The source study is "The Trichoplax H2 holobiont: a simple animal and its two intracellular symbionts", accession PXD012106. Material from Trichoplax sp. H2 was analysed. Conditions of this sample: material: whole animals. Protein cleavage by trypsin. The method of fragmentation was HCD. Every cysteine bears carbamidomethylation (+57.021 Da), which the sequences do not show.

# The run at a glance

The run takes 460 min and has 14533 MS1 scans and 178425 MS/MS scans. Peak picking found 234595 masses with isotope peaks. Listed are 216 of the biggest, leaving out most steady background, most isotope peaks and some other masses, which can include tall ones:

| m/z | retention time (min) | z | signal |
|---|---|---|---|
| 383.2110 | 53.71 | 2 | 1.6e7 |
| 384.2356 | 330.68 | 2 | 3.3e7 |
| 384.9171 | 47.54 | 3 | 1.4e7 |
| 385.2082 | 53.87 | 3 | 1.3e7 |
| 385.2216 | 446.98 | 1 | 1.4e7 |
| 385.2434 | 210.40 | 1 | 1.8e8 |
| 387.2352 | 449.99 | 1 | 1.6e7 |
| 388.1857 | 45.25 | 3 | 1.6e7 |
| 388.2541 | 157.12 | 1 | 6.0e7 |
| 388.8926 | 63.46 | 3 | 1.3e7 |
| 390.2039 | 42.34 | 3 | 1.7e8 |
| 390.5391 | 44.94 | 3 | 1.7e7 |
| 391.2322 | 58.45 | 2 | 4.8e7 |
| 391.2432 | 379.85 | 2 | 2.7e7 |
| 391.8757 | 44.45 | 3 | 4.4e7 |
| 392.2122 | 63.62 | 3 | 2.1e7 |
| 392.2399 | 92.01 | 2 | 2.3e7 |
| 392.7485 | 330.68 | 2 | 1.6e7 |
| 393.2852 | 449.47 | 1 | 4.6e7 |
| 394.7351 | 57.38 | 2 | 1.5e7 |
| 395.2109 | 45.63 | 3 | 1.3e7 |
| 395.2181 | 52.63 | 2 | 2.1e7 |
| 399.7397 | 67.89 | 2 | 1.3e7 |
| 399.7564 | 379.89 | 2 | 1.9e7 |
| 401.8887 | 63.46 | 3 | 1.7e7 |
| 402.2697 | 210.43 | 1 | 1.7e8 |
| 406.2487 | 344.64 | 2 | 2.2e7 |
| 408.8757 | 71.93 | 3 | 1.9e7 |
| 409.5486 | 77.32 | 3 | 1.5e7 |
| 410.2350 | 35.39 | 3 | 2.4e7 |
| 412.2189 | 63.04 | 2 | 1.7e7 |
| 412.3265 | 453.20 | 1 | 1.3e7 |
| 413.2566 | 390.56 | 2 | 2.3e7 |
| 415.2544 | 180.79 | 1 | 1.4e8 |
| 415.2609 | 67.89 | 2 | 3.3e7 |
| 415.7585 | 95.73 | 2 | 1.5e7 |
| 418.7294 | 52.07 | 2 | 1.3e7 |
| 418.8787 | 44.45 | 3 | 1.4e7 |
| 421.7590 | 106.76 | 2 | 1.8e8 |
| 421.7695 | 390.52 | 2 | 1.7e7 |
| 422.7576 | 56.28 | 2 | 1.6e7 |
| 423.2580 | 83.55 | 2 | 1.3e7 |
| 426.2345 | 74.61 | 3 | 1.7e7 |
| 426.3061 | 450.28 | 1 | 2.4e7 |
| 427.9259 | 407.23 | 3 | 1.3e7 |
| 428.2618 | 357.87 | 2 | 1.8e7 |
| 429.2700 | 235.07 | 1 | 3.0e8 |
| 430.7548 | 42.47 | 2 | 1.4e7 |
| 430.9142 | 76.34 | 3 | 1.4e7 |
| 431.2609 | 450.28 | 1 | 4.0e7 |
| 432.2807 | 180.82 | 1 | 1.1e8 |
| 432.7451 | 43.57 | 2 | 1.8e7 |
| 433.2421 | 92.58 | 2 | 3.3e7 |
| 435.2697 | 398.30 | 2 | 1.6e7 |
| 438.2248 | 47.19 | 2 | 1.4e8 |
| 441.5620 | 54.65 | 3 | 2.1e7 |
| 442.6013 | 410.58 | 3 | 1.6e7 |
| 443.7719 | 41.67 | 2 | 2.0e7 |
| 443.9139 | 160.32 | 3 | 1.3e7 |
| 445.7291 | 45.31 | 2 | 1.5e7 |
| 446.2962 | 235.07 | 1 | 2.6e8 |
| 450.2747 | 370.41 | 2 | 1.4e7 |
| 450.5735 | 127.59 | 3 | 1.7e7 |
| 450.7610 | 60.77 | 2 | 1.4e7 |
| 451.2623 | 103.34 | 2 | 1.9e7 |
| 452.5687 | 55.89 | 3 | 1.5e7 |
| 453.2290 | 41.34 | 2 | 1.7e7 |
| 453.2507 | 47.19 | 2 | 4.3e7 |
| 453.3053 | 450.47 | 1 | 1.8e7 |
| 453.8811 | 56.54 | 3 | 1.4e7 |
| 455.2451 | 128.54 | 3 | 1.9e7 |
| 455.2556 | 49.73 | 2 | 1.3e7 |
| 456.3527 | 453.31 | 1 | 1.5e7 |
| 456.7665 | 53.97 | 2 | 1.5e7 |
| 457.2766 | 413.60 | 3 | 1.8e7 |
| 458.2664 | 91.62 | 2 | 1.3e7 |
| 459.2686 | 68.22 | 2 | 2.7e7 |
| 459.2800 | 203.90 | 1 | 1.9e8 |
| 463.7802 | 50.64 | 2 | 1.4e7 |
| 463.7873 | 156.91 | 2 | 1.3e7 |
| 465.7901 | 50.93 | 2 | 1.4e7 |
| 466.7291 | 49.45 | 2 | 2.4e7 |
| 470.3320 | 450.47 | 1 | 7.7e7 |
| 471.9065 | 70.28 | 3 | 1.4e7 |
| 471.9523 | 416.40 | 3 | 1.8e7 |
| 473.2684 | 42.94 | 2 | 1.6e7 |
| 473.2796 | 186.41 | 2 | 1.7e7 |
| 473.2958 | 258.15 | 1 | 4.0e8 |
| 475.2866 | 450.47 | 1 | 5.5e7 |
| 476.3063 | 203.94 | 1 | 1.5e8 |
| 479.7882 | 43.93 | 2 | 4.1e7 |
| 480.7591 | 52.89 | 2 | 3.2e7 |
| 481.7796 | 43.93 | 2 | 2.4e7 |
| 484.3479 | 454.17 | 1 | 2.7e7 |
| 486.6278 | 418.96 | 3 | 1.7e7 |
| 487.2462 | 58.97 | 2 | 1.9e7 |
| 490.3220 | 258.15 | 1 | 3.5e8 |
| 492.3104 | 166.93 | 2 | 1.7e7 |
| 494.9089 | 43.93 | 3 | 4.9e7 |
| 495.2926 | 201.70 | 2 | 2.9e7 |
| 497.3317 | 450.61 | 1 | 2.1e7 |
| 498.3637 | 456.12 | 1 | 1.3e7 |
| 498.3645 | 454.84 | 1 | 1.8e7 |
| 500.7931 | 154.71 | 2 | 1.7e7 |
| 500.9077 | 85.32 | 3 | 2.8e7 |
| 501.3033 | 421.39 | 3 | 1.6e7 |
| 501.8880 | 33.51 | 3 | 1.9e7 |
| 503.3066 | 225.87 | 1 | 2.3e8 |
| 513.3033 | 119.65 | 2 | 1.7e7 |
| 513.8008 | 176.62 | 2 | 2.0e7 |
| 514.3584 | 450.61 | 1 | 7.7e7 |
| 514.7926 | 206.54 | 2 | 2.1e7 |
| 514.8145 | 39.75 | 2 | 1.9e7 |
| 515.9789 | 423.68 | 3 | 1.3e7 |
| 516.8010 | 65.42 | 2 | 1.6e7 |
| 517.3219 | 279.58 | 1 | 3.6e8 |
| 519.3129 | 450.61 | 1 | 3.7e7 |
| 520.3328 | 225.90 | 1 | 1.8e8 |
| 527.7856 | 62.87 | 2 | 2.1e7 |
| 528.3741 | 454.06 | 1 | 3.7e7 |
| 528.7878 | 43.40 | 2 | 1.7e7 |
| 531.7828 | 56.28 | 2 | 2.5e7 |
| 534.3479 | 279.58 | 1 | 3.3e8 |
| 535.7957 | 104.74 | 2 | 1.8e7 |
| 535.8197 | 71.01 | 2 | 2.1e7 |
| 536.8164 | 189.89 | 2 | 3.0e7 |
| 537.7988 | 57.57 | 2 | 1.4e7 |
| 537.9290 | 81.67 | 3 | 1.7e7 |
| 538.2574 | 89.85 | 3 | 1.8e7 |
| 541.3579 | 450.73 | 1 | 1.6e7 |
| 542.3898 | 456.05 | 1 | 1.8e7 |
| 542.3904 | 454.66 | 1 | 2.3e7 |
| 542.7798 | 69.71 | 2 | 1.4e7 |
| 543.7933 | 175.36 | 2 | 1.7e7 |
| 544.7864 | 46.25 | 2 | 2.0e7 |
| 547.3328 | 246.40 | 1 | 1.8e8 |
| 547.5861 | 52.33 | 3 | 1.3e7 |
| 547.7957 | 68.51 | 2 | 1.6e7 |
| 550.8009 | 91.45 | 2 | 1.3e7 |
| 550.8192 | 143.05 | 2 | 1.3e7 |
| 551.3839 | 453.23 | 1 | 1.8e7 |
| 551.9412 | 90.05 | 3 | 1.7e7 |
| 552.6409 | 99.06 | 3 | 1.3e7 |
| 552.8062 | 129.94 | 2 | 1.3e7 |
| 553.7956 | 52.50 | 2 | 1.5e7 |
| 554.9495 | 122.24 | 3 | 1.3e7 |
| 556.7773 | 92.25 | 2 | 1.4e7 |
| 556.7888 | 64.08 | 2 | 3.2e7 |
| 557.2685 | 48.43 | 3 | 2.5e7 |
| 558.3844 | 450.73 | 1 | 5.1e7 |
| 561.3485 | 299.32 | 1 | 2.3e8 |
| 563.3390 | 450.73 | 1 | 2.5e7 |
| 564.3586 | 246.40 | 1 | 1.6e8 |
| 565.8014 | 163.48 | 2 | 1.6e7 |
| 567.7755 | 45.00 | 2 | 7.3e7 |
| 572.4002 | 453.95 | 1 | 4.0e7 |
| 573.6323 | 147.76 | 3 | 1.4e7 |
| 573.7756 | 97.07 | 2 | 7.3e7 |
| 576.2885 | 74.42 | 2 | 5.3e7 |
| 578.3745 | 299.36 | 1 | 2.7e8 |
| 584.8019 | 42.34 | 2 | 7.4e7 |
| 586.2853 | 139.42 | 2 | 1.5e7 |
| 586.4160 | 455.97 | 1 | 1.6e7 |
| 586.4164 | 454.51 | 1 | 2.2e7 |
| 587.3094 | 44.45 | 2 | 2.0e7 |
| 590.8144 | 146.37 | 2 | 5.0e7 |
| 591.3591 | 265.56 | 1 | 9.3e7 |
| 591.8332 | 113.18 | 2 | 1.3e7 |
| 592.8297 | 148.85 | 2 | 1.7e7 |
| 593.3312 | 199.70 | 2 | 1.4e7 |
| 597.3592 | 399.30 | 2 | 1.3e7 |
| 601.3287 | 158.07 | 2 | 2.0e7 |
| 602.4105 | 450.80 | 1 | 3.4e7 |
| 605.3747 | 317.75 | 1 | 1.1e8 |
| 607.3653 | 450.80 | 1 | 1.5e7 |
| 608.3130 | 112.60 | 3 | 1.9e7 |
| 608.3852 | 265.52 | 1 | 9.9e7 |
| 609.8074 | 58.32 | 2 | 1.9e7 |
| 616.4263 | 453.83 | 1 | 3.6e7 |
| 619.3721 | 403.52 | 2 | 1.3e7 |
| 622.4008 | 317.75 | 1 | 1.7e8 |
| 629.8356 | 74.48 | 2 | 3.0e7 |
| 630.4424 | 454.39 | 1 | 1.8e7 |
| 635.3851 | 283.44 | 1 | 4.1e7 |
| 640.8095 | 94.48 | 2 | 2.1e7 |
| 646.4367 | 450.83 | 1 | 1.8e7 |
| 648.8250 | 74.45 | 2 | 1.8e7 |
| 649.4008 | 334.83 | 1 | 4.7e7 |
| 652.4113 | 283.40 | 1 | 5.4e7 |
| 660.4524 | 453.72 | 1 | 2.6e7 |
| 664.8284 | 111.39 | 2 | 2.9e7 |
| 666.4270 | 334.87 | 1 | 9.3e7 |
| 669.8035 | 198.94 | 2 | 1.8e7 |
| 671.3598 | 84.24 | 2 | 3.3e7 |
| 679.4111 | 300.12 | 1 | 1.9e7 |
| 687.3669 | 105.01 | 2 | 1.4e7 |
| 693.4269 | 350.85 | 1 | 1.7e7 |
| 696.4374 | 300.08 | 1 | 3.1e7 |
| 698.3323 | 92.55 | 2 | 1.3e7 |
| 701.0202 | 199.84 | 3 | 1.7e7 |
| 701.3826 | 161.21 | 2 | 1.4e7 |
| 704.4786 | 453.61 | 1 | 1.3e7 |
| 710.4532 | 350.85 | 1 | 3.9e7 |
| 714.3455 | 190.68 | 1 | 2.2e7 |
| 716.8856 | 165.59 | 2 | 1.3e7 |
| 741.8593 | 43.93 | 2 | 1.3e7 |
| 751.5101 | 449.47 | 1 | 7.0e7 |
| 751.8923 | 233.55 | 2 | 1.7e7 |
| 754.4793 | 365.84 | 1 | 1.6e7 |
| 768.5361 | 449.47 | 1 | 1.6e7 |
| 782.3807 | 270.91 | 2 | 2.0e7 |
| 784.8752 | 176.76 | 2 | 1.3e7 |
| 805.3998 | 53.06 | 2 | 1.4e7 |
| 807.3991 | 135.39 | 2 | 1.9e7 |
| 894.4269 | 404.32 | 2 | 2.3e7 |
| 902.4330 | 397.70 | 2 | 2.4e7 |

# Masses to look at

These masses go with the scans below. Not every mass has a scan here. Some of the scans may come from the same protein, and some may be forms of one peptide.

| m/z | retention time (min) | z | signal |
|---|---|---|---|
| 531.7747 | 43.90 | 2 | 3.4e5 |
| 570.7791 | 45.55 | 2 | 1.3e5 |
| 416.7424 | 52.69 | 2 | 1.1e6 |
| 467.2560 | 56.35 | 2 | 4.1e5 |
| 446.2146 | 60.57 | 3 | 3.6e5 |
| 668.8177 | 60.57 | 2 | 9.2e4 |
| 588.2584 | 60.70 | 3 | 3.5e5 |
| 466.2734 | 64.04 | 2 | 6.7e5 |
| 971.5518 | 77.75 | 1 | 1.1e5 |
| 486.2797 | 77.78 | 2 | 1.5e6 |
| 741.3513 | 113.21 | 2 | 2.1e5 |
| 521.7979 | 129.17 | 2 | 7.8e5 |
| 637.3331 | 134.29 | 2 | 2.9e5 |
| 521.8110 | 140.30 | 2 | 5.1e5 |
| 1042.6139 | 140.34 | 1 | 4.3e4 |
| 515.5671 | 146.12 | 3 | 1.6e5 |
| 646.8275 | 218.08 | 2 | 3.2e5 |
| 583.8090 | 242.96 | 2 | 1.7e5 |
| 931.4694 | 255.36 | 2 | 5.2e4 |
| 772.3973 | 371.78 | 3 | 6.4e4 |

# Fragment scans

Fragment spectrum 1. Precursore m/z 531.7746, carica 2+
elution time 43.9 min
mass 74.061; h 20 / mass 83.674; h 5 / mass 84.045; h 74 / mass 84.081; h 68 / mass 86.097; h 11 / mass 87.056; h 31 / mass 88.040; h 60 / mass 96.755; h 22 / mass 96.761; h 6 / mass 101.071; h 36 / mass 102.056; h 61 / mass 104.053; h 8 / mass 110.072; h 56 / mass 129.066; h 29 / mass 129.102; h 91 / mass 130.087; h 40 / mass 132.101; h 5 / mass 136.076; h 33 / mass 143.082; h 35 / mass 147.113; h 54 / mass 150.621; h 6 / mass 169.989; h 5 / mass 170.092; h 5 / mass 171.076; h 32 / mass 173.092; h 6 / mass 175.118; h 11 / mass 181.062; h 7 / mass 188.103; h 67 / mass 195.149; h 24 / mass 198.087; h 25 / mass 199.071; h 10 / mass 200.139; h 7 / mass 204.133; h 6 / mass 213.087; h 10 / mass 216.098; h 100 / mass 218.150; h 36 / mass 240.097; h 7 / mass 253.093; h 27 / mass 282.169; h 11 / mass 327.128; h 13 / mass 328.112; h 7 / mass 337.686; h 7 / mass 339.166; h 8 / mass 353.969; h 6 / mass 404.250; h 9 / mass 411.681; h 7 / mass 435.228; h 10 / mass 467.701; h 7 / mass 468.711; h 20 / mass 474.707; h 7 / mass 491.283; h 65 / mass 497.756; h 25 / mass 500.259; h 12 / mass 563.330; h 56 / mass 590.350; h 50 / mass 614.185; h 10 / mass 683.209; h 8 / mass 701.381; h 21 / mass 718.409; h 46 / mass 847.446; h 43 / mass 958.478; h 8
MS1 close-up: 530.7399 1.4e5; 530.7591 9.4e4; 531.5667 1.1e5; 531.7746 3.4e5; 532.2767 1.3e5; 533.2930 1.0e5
Ions assigned:
imm T	74.061
imm E-18	84.045
imm K-17	84.081
a1	87.056
imm Q	101.071
imm E	102.056
y1-18	129.102
y1-17	130.087
y1	147.113
a2	188.103
b2-18	198.087
b2-17	199.071
y2-18	200.139
b2	216.098
y2	218.150
b3-18	327.128
b3-17	328.112
y4	404.250
y5	491.283
y6	590.350
y7-17	701.381
y7	718.409
y8	847.446
Assignment: NTEQVSSVAK
Chance of being right: 99%

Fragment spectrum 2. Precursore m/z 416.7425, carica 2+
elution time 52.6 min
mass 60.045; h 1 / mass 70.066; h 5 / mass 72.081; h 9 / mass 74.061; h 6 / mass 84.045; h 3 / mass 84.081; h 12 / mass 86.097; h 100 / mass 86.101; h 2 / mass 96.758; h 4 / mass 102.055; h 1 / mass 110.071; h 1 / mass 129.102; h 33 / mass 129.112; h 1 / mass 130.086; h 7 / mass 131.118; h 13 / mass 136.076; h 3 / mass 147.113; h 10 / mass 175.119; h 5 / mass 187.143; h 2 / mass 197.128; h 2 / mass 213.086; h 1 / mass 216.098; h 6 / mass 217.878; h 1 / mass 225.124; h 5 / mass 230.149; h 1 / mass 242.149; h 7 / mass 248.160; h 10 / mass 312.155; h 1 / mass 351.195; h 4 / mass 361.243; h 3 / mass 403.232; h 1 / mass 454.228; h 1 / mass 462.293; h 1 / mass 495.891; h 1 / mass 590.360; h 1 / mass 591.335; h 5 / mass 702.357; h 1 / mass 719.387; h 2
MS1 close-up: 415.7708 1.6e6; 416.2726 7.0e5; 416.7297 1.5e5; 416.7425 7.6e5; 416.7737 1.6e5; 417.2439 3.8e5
Ions assigned:
imm T	74.061
imm E-18	84.045
imm K-17	84.081
imm L/I	86.097
imm E	102.055
y1-18	129.102
y1-17	130.086
y1	147.113
b2-17	225.124
y2-18	230.149
b2	242.149
y2	248.160
y6-18(2+)	351.195
y3	361.243
b4-18	454.228
y4	462.293
y5	591.335
y6-17	702.357
y6	719.387
Assignment: LQETITK
Chance of being right: 65%
Next best: LQETLTK (prob. 30%)
Mass alone cannot separate the I and L versions.

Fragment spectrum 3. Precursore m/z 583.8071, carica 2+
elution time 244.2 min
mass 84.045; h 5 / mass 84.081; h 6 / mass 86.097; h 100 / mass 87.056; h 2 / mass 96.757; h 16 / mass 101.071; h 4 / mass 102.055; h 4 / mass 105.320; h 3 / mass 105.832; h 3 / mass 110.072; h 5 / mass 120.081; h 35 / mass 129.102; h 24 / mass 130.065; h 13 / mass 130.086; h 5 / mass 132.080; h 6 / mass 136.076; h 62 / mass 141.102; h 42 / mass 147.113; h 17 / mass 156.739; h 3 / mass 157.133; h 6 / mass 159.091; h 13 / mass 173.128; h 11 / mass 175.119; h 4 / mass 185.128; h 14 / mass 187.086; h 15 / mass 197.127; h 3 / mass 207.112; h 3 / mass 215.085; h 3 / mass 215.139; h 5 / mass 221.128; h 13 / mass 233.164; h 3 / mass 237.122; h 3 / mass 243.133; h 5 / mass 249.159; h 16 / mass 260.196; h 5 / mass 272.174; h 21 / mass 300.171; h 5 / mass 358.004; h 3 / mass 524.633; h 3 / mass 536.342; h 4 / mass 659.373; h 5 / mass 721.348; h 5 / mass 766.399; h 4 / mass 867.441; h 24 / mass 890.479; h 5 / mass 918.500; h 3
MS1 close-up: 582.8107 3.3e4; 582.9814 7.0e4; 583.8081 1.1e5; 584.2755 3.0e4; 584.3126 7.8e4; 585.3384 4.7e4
Ions assigned:
imm K-17	84.081
imm L/I	86.097
y1-18	129.102
y1-17	130.086
imm Y	136.076
y1	147.113
imm W	159.091
y2	260.196
a2	272.174
b2	300.171
y4	536.342
y6	766.399
y7	867.441
Assignment: LWTDDYLLK
Chance of being right: 75%
Next best: something else (prob. 25%)

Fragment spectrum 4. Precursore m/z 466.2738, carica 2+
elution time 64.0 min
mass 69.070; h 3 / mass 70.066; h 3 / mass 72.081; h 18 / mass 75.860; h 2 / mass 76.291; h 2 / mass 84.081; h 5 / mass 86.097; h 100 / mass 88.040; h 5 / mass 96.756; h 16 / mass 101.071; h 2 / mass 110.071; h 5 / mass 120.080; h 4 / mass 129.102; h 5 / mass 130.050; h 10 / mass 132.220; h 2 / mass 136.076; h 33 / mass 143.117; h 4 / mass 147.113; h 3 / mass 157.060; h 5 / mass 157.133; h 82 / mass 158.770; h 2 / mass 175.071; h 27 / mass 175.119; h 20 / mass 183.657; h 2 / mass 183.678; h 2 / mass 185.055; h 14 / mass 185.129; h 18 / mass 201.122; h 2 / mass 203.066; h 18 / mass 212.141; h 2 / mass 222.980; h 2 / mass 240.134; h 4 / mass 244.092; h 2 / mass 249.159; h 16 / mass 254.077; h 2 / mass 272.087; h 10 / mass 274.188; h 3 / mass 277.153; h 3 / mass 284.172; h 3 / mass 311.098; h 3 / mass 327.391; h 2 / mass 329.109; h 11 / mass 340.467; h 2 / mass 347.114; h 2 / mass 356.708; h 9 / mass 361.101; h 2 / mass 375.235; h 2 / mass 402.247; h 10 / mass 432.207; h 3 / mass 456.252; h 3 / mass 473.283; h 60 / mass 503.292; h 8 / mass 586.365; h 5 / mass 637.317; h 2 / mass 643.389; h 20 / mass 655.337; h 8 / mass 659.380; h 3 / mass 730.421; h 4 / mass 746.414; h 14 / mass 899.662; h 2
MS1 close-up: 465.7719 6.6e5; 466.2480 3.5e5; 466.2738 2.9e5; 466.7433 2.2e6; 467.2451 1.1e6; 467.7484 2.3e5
Ions assigned:
imm V	72.081
imm L/I	86.097
imm Q	101.071
a2	157.133
y1	175.119
b2	185.129
int IS	201.122
y2	274.188
y3	375.235
y4	503.292
y6	659.380
y7	746.414
Assignment: AISGVQTVR via the M+1 peak
Chance of being right: 75%
Next best: something else (prob. 25%)
Another precursor seems to contribute: DSSGIAQVR (2+), giving b2 203.066, y3 402.247, y4 473.283, y5 586.365, y6 643.389, y7 730.421

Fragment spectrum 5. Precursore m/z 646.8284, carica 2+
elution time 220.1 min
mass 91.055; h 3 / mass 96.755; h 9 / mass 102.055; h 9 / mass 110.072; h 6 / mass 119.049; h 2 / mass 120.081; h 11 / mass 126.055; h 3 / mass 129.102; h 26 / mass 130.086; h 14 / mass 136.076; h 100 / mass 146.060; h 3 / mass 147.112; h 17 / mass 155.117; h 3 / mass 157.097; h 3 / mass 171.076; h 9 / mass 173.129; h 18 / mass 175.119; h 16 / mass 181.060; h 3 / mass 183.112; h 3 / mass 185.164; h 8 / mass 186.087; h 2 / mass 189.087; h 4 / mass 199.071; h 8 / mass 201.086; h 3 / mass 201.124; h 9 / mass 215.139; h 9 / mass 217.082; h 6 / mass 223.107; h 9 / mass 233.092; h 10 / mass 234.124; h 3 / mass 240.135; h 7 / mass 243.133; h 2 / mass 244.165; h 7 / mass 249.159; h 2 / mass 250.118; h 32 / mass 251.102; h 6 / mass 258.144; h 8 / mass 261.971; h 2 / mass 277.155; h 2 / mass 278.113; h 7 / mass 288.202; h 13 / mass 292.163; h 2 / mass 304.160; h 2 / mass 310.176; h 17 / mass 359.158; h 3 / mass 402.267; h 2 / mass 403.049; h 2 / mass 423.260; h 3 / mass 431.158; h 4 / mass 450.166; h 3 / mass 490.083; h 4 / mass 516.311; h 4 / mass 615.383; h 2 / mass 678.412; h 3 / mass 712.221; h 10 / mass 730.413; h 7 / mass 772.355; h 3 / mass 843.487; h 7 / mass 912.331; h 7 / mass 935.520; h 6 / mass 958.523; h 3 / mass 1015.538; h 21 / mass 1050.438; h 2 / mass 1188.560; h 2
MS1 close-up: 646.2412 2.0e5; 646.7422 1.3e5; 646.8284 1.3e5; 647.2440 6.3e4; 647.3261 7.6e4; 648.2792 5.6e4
Ions assigned:
imm E	102.055
imm Y	136.076
y1	175.119
a2	250.118
b2	278.113
y2	304.160
b4	450.166
y4	516.311
y5	615.383
y6	730.413
y7	843.487
y8	958.523
y9	1015.538
Assignment: NYGDLDVLVER
Chance of being right: 99%

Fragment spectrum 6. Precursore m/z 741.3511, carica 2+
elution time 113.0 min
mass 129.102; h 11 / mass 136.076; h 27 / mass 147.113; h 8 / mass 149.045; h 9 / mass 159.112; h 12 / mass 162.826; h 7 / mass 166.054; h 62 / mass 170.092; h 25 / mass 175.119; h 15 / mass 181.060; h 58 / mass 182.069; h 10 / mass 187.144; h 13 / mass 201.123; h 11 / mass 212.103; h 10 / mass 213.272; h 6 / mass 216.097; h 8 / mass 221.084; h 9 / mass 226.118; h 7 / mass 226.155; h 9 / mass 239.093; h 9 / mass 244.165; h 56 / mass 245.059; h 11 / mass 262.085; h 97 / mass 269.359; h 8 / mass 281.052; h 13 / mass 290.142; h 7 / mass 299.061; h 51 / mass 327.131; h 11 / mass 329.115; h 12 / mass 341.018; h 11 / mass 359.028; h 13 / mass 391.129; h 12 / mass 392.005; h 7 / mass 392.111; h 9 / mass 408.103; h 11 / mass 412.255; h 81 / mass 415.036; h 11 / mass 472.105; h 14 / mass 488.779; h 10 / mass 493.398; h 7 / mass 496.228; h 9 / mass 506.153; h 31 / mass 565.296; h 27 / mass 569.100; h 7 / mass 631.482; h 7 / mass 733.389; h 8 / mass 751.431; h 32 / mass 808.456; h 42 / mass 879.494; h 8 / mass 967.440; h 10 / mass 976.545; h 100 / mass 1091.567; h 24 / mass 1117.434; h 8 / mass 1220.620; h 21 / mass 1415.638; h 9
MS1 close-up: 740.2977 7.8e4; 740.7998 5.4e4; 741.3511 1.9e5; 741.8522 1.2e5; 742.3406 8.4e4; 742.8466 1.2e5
Ions assigned:
y1-18	129.102
y1	147.113
int PAG	226.118
y2-18	226.155
y2	244.165
b2-17	245.059
b2	262.085
b3-64	327.131
b3	391.129
int M[+15.9949]ED	392.111
y4	412.255
y10(2+)	488.779
b4	506.153
int PAGPLE	565.296
y7	751.431
y8	808.456
y9	879.494
y10	976.545
y11	1091.567
y12	1220.620
Assignment: NM[+15.9949]EDPAGPLEPAPK
Chance of being right: 99%

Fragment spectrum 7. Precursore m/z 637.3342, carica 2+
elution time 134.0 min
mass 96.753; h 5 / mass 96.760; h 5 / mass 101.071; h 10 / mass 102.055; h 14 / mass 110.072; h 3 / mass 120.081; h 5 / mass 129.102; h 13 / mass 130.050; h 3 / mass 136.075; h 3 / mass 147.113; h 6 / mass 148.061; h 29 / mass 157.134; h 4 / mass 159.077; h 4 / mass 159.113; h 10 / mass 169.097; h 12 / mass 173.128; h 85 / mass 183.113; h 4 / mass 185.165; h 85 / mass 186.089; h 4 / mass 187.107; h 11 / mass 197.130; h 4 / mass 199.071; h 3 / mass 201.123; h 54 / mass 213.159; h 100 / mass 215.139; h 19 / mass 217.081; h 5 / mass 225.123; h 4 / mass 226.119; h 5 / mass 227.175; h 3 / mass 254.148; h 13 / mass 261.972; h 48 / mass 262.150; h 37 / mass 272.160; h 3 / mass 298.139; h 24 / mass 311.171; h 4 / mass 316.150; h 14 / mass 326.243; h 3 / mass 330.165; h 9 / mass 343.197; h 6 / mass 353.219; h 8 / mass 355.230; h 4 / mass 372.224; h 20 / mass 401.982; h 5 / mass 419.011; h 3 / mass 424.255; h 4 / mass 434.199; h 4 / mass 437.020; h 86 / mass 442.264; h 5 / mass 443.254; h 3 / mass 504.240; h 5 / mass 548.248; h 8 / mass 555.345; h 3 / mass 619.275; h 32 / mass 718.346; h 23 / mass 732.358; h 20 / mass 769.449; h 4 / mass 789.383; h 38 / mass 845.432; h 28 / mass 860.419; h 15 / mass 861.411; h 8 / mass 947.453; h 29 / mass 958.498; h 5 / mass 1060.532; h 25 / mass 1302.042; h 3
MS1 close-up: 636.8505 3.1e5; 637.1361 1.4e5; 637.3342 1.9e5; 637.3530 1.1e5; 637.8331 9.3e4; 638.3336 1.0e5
Ions assigned:
imm Q	101.071
imm E	102.055
y1-18	129.102
y1	147.113
a2	159.113
b2-18	169.097
b2	187.107
b3-18	298.139
b3	316.150
y4	504.240
y5	619.275
y6	732.358
y7	845.432
Assignment: VSEILLDDNQK
Chance of being right: 99%
Another precursor seems to contribute: IVLSAAVANGDSR (2+), giving b2 213.159, y2 262.150, b3 326.243, y4 434.199, b6 555.345, y7 718.346, y8 789.383, y9 860.419, y10 947.453, y11 1060.532

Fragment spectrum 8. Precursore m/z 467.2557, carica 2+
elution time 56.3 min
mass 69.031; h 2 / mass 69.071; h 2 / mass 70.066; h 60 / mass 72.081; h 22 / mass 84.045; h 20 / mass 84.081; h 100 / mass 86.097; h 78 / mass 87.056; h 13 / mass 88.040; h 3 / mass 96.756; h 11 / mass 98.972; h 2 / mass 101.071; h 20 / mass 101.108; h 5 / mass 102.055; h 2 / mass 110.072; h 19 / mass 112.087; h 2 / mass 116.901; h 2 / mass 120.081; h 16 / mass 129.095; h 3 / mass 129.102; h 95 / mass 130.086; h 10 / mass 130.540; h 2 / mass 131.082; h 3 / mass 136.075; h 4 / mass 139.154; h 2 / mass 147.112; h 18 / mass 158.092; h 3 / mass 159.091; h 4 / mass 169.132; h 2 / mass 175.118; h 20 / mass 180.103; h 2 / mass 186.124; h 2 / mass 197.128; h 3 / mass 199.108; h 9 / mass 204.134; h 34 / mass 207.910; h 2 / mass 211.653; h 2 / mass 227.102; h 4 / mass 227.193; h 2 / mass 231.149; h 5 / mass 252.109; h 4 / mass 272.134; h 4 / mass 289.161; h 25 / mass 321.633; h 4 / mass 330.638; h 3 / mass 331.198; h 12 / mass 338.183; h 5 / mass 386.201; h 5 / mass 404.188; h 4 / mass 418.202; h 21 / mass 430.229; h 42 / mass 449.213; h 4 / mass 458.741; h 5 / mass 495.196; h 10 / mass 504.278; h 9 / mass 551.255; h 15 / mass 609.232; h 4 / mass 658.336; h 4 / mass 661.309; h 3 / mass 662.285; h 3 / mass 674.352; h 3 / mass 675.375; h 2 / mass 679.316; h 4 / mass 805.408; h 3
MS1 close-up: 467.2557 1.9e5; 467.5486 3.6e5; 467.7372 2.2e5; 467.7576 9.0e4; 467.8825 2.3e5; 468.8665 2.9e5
Ions assigned:
imm P	70.066
imm E-18	84.045
imm K-17	84.081
imm L/I	86.097
imm D	88.040
a1	101.108
imm E	102.055
imm F	120.081
y1-18	129.102
y1-17	130.086
y1	147.112
y2-18	186.124
y2	204.134
y4	430.229
parent-17(2+)	458.741
b4	504.278
y6	658.336
y7	805.408
Assignment: KFIDPEGK
Chance of being right: 98%
Another precursor seems to contribute: HNDQNLQFDNR (3+), giving y1 175.118, b2 252.109, y2 289.161, y3 404.188, b4 495.196, y4 551.255, y5 679.316

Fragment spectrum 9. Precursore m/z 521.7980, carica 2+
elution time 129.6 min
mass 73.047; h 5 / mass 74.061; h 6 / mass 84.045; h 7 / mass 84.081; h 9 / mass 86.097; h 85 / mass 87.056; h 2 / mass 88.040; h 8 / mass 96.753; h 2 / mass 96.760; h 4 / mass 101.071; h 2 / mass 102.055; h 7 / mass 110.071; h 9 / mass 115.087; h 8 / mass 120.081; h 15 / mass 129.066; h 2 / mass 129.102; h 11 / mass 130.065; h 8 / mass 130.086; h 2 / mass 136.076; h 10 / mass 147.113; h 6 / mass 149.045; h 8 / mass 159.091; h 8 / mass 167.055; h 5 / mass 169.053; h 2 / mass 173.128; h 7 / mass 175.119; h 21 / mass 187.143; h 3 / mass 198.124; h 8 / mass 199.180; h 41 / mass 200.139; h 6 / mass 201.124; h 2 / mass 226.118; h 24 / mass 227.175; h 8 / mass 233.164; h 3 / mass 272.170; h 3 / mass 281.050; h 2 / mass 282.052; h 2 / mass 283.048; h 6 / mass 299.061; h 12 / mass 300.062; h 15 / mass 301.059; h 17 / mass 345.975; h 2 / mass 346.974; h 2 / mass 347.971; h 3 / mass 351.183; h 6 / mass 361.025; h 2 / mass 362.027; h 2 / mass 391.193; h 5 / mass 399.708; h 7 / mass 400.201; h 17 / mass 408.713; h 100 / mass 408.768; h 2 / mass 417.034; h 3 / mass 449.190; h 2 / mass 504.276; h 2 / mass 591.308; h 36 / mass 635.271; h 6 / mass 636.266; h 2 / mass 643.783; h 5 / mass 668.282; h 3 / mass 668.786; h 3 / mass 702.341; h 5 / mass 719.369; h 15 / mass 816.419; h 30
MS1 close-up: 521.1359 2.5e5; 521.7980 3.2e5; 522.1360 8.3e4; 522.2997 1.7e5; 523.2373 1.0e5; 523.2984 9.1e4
Ions assigned:
imm T	74.061
imm Q-17	84.045
imm L/I	86.097
imm D	88.040
imm Q	101.071
int SI-28	173.128
y1	175.119
int PQ-28	198.124
a2	199.180
int SI	201.124
int PQ	226.118
b2	227.175
y6-18(2+)	351.183
y3	391.193
y7-18(2+)	399.708
y7-17(2+)	400.201
y7(2+)	408.713
y4	504.276
y5	591.308
y6-17	702.341
y6	719.369
y7	816.419
Assignment: LLPQSITDR
Chance of being right: 99%

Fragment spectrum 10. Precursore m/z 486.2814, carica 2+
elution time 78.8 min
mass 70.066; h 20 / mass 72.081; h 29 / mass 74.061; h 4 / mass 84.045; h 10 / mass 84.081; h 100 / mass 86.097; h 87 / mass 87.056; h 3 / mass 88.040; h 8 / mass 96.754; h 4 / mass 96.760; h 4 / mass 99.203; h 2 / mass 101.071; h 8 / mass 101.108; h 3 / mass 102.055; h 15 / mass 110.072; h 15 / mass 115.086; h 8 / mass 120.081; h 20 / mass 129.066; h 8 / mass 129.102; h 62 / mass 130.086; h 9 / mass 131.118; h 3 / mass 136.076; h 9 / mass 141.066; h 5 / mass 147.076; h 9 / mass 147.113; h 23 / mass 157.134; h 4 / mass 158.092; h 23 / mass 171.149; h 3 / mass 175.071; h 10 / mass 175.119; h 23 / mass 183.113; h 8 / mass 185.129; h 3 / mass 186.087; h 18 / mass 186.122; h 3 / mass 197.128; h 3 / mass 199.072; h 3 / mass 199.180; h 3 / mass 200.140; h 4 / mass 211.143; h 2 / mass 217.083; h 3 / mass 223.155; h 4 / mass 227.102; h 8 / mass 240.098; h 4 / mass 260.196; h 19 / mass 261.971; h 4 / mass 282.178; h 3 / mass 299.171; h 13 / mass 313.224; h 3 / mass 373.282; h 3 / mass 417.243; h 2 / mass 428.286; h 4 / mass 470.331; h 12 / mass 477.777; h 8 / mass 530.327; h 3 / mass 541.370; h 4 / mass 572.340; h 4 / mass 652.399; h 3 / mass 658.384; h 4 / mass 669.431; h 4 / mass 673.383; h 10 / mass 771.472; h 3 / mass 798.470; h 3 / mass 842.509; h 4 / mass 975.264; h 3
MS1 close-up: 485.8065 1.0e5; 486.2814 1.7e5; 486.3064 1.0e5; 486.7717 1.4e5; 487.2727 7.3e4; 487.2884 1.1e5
Ions assigned:
imm P	70.066
imm T	74.061
imm K-17	84.081
imm L/I	86.097
a1	87.056
imm K	101.108
y1-18	129.102
y1-17	130.086
y1	147.113
a2	158.092
b2	186.087
y2	260.196
int PAI	282.178
b3	299.171
y4	428.286
y6	572.340
y7	673.383
Assignment: NAITGSPAIK
Chance of being right: 98%
Another precursor seems to contribute: KAIQILER (2+), giving y1 175.119, b2 200.140, b3 313.224, y3 417.243, y4 530.327, y5 658.384, y6 771.472, y7 842.509

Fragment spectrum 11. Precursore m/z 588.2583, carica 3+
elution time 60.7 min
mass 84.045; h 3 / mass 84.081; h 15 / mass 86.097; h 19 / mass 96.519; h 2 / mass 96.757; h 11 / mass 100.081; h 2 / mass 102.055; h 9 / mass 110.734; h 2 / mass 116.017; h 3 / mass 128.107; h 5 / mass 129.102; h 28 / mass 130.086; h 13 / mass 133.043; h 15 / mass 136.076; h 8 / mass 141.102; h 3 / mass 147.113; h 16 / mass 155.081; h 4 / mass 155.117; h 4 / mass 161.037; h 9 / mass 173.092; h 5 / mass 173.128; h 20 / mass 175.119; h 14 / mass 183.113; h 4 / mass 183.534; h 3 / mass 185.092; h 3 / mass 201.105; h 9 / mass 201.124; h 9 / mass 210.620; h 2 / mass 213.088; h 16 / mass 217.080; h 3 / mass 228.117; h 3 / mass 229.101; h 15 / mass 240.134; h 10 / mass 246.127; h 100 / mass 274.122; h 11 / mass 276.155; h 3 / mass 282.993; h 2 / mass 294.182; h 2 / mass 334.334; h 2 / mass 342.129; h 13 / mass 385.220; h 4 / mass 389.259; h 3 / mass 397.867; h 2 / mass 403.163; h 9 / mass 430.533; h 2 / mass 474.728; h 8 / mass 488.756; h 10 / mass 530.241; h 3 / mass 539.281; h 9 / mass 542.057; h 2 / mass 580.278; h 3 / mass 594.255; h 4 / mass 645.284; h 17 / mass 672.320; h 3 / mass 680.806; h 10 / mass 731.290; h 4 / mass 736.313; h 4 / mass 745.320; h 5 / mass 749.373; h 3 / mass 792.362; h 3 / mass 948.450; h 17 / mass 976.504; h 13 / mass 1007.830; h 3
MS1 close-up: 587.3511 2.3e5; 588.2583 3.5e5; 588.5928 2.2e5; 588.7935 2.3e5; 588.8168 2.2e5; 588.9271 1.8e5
Ions assigned:
imm E-18	84.045
imm K-17	84.081
imm L/I	86.097
imm E	102.055
y1-18	129.102
y1-17	130.086
a1	133.043
y1	147.113
int PD-28	185.092
int PD	213.088
a2	246.127
b2	274.122
y2	276.155
int PDE	342.129
b3	403.163
y8(2+)	474.728
y9-18(2+)	530.241
y5	594.255
y11(2+)	645.284
y12(2+)	680.806
y13-18(2+)	736.313
y13(2+)	745.320
y8	948.450
Assignment: CIEAPDEPEKCSAEK
Chance of being right: 99%

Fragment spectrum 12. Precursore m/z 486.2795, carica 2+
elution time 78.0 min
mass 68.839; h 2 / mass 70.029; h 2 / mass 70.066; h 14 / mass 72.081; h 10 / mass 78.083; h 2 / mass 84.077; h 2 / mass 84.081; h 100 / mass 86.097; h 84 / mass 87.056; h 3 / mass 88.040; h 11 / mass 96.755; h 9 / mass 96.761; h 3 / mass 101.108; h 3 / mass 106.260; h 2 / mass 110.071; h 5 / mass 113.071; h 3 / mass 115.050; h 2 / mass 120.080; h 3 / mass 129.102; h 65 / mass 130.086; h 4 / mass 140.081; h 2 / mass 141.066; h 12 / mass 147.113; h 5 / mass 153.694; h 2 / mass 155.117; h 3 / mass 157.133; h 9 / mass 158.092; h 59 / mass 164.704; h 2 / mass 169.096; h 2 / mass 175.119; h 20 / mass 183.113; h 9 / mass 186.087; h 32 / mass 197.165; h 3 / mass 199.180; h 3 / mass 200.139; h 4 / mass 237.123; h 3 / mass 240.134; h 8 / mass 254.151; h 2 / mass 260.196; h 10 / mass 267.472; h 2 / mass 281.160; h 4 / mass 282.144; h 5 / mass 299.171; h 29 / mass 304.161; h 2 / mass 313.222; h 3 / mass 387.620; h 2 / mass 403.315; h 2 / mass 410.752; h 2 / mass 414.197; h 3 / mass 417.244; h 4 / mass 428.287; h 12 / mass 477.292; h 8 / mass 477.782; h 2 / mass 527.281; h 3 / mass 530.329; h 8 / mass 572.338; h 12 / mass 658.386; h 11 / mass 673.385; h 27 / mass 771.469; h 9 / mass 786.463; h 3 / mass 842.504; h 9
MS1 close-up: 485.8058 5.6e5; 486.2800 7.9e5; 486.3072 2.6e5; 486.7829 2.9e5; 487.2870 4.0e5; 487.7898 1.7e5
Same precursor as scan 10. Recurring here: scan 10's b2, b3, y1, y2, y4, y6 and y7.
Ions assigned:
imm P	70.066
imm K-17	84.081
imm L/I	86.097
a1	87.056
imm K	101.108
y1-18	129.102
y1-17	130.086
y1	147.113
a2	158.092
int PA	169.096
b2	186.087
y2	260.196
b3-18	281.160
b3-17	282.144
b3	299.171
y4	428.287
y6	572.338
y7	673.385
y8	786.463
Assignment: NAITGSPAIK
Chance of being right: 99%
Another precursor seems to contribute: KAIQILER (2+), giving y1 175.119, b2 200.139, y2 304.161, b3 313.222, y3 417.244, y4 530.329, y5 658.386, y6 771.469, y7 842.504

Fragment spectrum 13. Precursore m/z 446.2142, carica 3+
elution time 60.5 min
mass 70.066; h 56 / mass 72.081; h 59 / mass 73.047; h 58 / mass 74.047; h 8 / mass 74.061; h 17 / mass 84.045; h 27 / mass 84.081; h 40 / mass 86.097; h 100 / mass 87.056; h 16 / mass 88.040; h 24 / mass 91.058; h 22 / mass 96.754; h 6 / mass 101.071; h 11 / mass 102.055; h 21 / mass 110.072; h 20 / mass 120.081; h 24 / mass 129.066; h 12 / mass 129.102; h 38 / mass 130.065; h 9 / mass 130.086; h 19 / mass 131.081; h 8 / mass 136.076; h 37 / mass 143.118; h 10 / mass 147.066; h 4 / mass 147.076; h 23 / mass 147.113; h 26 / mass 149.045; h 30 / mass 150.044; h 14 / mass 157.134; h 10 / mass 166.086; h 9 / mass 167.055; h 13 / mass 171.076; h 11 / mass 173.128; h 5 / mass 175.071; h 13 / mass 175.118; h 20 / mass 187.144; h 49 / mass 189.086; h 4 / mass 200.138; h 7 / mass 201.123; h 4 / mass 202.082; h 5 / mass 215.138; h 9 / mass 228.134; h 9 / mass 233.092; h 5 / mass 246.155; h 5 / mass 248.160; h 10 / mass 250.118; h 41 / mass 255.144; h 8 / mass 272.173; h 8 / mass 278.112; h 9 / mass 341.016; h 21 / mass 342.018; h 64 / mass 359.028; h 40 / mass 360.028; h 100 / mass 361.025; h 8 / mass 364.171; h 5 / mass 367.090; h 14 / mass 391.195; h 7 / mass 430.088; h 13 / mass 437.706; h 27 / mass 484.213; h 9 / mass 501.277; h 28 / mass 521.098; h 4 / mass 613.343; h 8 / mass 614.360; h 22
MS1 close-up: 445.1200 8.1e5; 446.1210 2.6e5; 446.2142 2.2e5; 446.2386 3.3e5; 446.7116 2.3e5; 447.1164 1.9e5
Ions assigned:
imm V	72.081
y1(2+)	74.061
imm K-17	84.081
imm N	87.056
imm H	110.072
y1-18	129.102
y1-17	130.086
imm Y	136.076
a2	147.076
y1	147.113
b2	175.071
y2	248.160
Assignment: SSNSGHYVAWTK
Chance of being right: 90%

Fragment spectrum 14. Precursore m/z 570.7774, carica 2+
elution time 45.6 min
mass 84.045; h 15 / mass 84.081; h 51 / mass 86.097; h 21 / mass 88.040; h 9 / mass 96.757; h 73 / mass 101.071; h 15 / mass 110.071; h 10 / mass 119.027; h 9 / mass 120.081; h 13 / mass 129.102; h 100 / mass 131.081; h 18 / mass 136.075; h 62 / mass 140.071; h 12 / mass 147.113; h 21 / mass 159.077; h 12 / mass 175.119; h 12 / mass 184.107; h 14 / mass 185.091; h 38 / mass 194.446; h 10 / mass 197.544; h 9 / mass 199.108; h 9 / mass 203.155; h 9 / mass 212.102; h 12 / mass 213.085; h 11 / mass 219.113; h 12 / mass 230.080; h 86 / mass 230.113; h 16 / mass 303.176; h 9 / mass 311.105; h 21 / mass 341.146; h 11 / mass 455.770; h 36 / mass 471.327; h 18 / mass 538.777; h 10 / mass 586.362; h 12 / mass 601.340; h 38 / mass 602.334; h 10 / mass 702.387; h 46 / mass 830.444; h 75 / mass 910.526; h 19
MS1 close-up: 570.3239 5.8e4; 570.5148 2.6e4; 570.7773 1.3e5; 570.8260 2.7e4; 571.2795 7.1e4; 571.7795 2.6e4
Ions assigned:
imm Q-17	84.045
imm L/I	86.097
imm Q	101.071
imm Y	136.075
y1	175.119
y2	303.176
b2	311.105
parent-64(2+)	538.777
y5	601.340
y6	702.387
y7	830.444
Assignment: YM[+15.9949]QTGIQQR
Chance of being right: 99%

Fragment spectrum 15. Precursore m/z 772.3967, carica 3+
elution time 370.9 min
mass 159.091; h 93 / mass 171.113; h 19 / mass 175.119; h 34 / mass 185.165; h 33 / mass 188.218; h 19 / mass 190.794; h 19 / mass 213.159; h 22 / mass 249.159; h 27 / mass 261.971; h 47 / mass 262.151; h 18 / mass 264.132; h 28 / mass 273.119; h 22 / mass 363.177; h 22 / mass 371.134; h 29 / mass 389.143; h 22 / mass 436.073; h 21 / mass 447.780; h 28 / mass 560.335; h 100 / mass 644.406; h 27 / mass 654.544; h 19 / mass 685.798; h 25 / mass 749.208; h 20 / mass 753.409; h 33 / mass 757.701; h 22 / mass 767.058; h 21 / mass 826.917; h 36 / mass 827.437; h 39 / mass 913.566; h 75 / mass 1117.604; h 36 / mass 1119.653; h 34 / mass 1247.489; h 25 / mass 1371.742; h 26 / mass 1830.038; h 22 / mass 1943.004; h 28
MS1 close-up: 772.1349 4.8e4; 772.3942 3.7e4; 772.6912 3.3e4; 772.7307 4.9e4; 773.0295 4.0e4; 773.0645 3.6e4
Ions assigned:
y1	175.119
a2	264.132
int SGQ	273.119
int PQH	363.177
y8(2+)	447.780
y10(2+)	560.335
y6	644.406
y14(2+)	753.409
y10	1119.653
Assignment: QYSGQVFAEADPQHILTAALR
Chance of being right: 90%

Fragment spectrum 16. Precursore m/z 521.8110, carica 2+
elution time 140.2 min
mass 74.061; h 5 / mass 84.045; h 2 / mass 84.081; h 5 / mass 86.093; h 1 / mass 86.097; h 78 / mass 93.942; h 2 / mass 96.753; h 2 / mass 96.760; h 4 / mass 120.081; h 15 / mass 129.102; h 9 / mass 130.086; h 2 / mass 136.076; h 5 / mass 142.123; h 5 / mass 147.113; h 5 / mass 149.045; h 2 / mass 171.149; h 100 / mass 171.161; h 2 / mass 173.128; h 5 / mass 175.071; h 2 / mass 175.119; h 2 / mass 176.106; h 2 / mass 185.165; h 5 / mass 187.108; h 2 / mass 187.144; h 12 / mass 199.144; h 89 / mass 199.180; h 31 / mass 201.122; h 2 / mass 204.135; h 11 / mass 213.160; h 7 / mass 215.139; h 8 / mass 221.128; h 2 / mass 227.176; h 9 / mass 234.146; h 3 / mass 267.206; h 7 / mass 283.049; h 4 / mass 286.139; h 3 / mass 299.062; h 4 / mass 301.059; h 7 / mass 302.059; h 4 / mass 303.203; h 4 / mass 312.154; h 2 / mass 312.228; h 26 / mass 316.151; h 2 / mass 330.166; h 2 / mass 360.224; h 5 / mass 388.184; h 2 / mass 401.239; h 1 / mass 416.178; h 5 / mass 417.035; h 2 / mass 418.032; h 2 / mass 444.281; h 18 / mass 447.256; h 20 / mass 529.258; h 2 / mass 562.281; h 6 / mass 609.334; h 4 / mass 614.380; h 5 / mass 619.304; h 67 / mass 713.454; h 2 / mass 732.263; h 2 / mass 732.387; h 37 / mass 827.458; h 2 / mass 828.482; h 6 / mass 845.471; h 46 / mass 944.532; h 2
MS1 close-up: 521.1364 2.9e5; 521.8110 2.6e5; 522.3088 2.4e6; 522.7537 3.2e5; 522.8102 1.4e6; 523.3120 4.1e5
Ions assigned:
imm T	74.061
imm K-17	84.081
imm L/I	86.097
y1-18	129.102
y1-17	130.086
y1	147.113
a2	187.144
b2	215.139
y2	234.146
b3-18	312.154
b3	330.166
y4	444.281
y7	713.454
y8	828.482
Assignment: ITDVAVPISK
Chance of being right: 99%
Another precursor seems to contribute: VVLIGDSGVGK (2+), giving b2 199.144, y2 204.135, y3 303.203, b3 312.228, y4 360.224, y5 447.256, y6 562.281, y7 619.304, y8 732.387, y9 845.471

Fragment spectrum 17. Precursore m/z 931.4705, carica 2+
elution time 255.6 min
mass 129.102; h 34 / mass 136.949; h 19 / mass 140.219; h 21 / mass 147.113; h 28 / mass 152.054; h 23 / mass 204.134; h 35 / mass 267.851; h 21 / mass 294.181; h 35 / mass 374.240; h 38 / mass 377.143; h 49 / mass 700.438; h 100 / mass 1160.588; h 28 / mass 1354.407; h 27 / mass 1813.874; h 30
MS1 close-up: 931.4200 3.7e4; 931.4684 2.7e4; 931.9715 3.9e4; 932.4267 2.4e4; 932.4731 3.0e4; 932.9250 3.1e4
Ions assigned:
y1-18	129.102
y1	147.113
y2	294.181
b3	377.143
y6	700.438
Assignment: FDNVQVNTDEPPLVFK
Chance of being right: 90%

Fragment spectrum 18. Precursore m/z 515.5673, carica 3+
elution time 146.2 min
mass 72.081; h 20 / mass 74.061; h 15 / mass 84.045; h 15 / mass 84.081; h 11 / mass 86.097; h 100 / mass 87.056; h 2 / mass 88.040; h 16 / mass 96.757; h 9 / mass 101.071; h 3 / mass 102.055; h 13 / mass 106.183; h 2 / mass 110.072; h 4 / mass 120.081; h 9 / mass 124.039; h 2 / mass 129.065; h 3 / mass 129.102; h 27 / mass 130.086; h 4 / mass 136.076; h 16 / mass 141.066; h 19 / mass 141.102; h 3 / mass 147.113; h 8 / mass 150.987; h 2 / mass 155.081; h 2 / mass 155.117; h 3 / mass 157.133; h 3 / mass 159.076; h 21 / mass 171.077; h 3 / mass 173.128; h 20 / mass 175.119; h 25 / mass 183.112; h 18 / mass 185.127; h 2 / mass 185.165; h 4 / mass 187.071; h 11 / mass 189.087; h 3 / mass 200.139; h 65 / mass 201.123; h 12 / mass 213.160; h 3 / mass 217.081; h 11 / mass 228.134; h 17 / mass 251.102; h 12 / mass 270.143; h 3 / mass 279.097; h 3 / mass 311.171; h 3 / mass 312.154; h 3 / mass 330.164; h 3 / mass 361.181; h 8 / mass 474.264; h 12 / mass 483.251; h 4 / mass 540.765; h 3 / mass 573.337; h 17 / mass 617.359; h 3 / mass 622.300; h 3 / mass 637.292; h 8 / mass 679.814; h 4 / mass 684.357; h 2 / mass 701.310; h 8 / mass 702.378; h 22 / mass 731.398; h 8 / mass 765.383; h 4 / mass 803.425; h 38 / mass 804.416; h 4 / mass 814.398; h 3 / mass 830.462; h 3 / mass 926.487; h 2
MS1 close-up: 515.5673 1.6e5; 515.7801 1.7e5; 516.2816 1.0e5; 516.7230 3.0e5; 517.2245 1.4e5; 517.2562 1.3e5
Ions assigned:
imm E-18	84.045
imm K-17	84.081
imm L/I	86.097
imm D	88.040
imm E	102.055
imm F	120.081
imm Y	136.076
a2	159.076
y1	175.119
b2	187.071
y8(2+)	483.251
y9(2+)	540.765
y10(2+)	622.300
y5	637.292
y11(2+)	679.814
y6	765.383
Assignment: GEDYDSLKEEFGR
Chance of being right: 98%
Another precursor seems to contribute: NLTEVLADR (2+), giving b2 228.134, y3 361.181, y4 474.264, y5 573.337, y6 702.378, y7 803.425

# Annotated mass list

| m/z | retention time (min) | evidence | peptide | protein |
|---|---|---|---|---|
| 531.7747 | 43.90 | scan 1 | NTEQVSSVAK | Probable D-lactate dehydrogenase, mitochondrial (B3RIV9) |
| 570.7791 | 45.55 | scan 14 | YM[+15.9949]QTGIQQR | Ubiquitin carboxyl-terminal hydrolase (B3S1G1) |
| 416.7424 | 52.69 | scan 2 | LQETITK (I or L uncertain) | Ubiquitin carboxyl-terminal hydrolase (B3S1G1) |
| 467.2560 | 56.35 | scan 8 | KFIDPEGK | JmjC domain-containing protein (B3RLW2) |
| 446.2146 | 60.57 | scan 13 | SSNSGHYVAWTK | Ubiquitin carboxyl-terminal hydrolase (B3S1G1) |
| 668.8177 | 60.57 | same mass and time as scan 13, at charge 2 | SSNSGHYVAWTK | Ubiquitin carboxyl-terminal hydrolase (B3S1G1) |
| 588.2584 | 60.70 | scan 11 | CIEAPDEPEKCSAEK | Ubiquitin carboxyl-terminal hydrolase (B3S1G1) |
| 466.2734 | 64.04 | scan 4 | AISGVQTVR via the M+1 peak (uncertain) | protein-synthesizing GTPase (B3RYA1), if the peptide is right |
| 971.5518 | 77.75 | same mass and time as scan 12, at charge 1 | NAITGSPAIK | JmjC domain-containing protein (B3RLW2) |
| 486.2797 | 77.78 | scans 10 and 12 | NAITGSPAIK | JmjC domain-containing protein (B3RLW2) |
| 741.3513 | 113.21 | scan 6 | NM[+15.9949]EDPAGPLEPAPK | JmjC domain-containing protein (B3RLW2) |
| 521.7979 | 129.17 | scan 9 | LLPQSITDR | Amine oxidase domain-containing protein (B3RSB6) |
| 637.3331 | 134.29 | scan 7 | VSEILLDDNQK | Amine oxidase domain-containing protein (B3RSB6) |
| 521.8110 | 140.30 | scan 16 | ITDVAVPISK | Probable D-lactate dehydrogenase, mitochondrial (B3RIV9) |
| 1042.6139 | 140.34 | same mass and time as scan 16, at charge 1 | ITDVAVPISK | Probable D-lactate dehydrogenase, mitochondrial (B3RIV9) |
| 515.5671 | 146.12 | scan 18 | GEDYDSLKEEFGR | Amine oxidase domain-containing protein (B3RSB6) |
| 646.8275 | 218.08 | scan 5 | NYGDLDVLVER | JmjC domain-containing protein (B3RLW2) |
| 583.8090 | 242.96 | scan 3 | LWTDDYLLK (uncertain) | JmjC domain-containing protein (B3RLW2), if the peptide is right |
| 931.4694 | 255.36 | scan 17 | FDNVQVNTDEPPLVFK | Ubiquitin carboxyl-terminal hydrolase (B3S1G1) |
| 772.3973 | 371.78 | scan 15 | QYSGQVFAEADPQHILTAALR | Ubiquitin carboxyl-terminal hydrolase (B3S1G1) |

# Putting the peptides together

- Scans 1 and 16: 2 peptides of Probable D-lactate dehydrogenase, mitochondrial (TRIADDRAFT_51388, B3RIV9, Trichoplax adhaerens). These scans cover residues 73-82 and 363-372 of its 494 residues.
- Scans 2, 11, 13, 14, 15 and 17: 6 peptides of Ubiquitin carboxyl-terminal hydrolase (TRIADDRAFT_50530, B3S1G1, Trichoplax adhaerens). These scans cover residues 15-30, 136-156, 238-252, 266-281 and 403-414 of its 446 residues.
- Scans 5, 6, 8, 10 and 12: 4 peptides of JmjC domain-containing protein (TRIADDRAFT_52143, B3RLW2, Trichoplax adhaerens). These scans cover residues 82-91, 101-111, 352-359 and 381-394 of its 463 residues. Scan 3 may belong here too.
- Scans 7, 9 and 18: 3 peptides of Amine oxidase domain-containing protein (TRIADDRAFT_22982, B3RSB6, Trichoplax adhaerens). These scans cover residues 268-278, 311-319 and 432-444 of its 551 residues.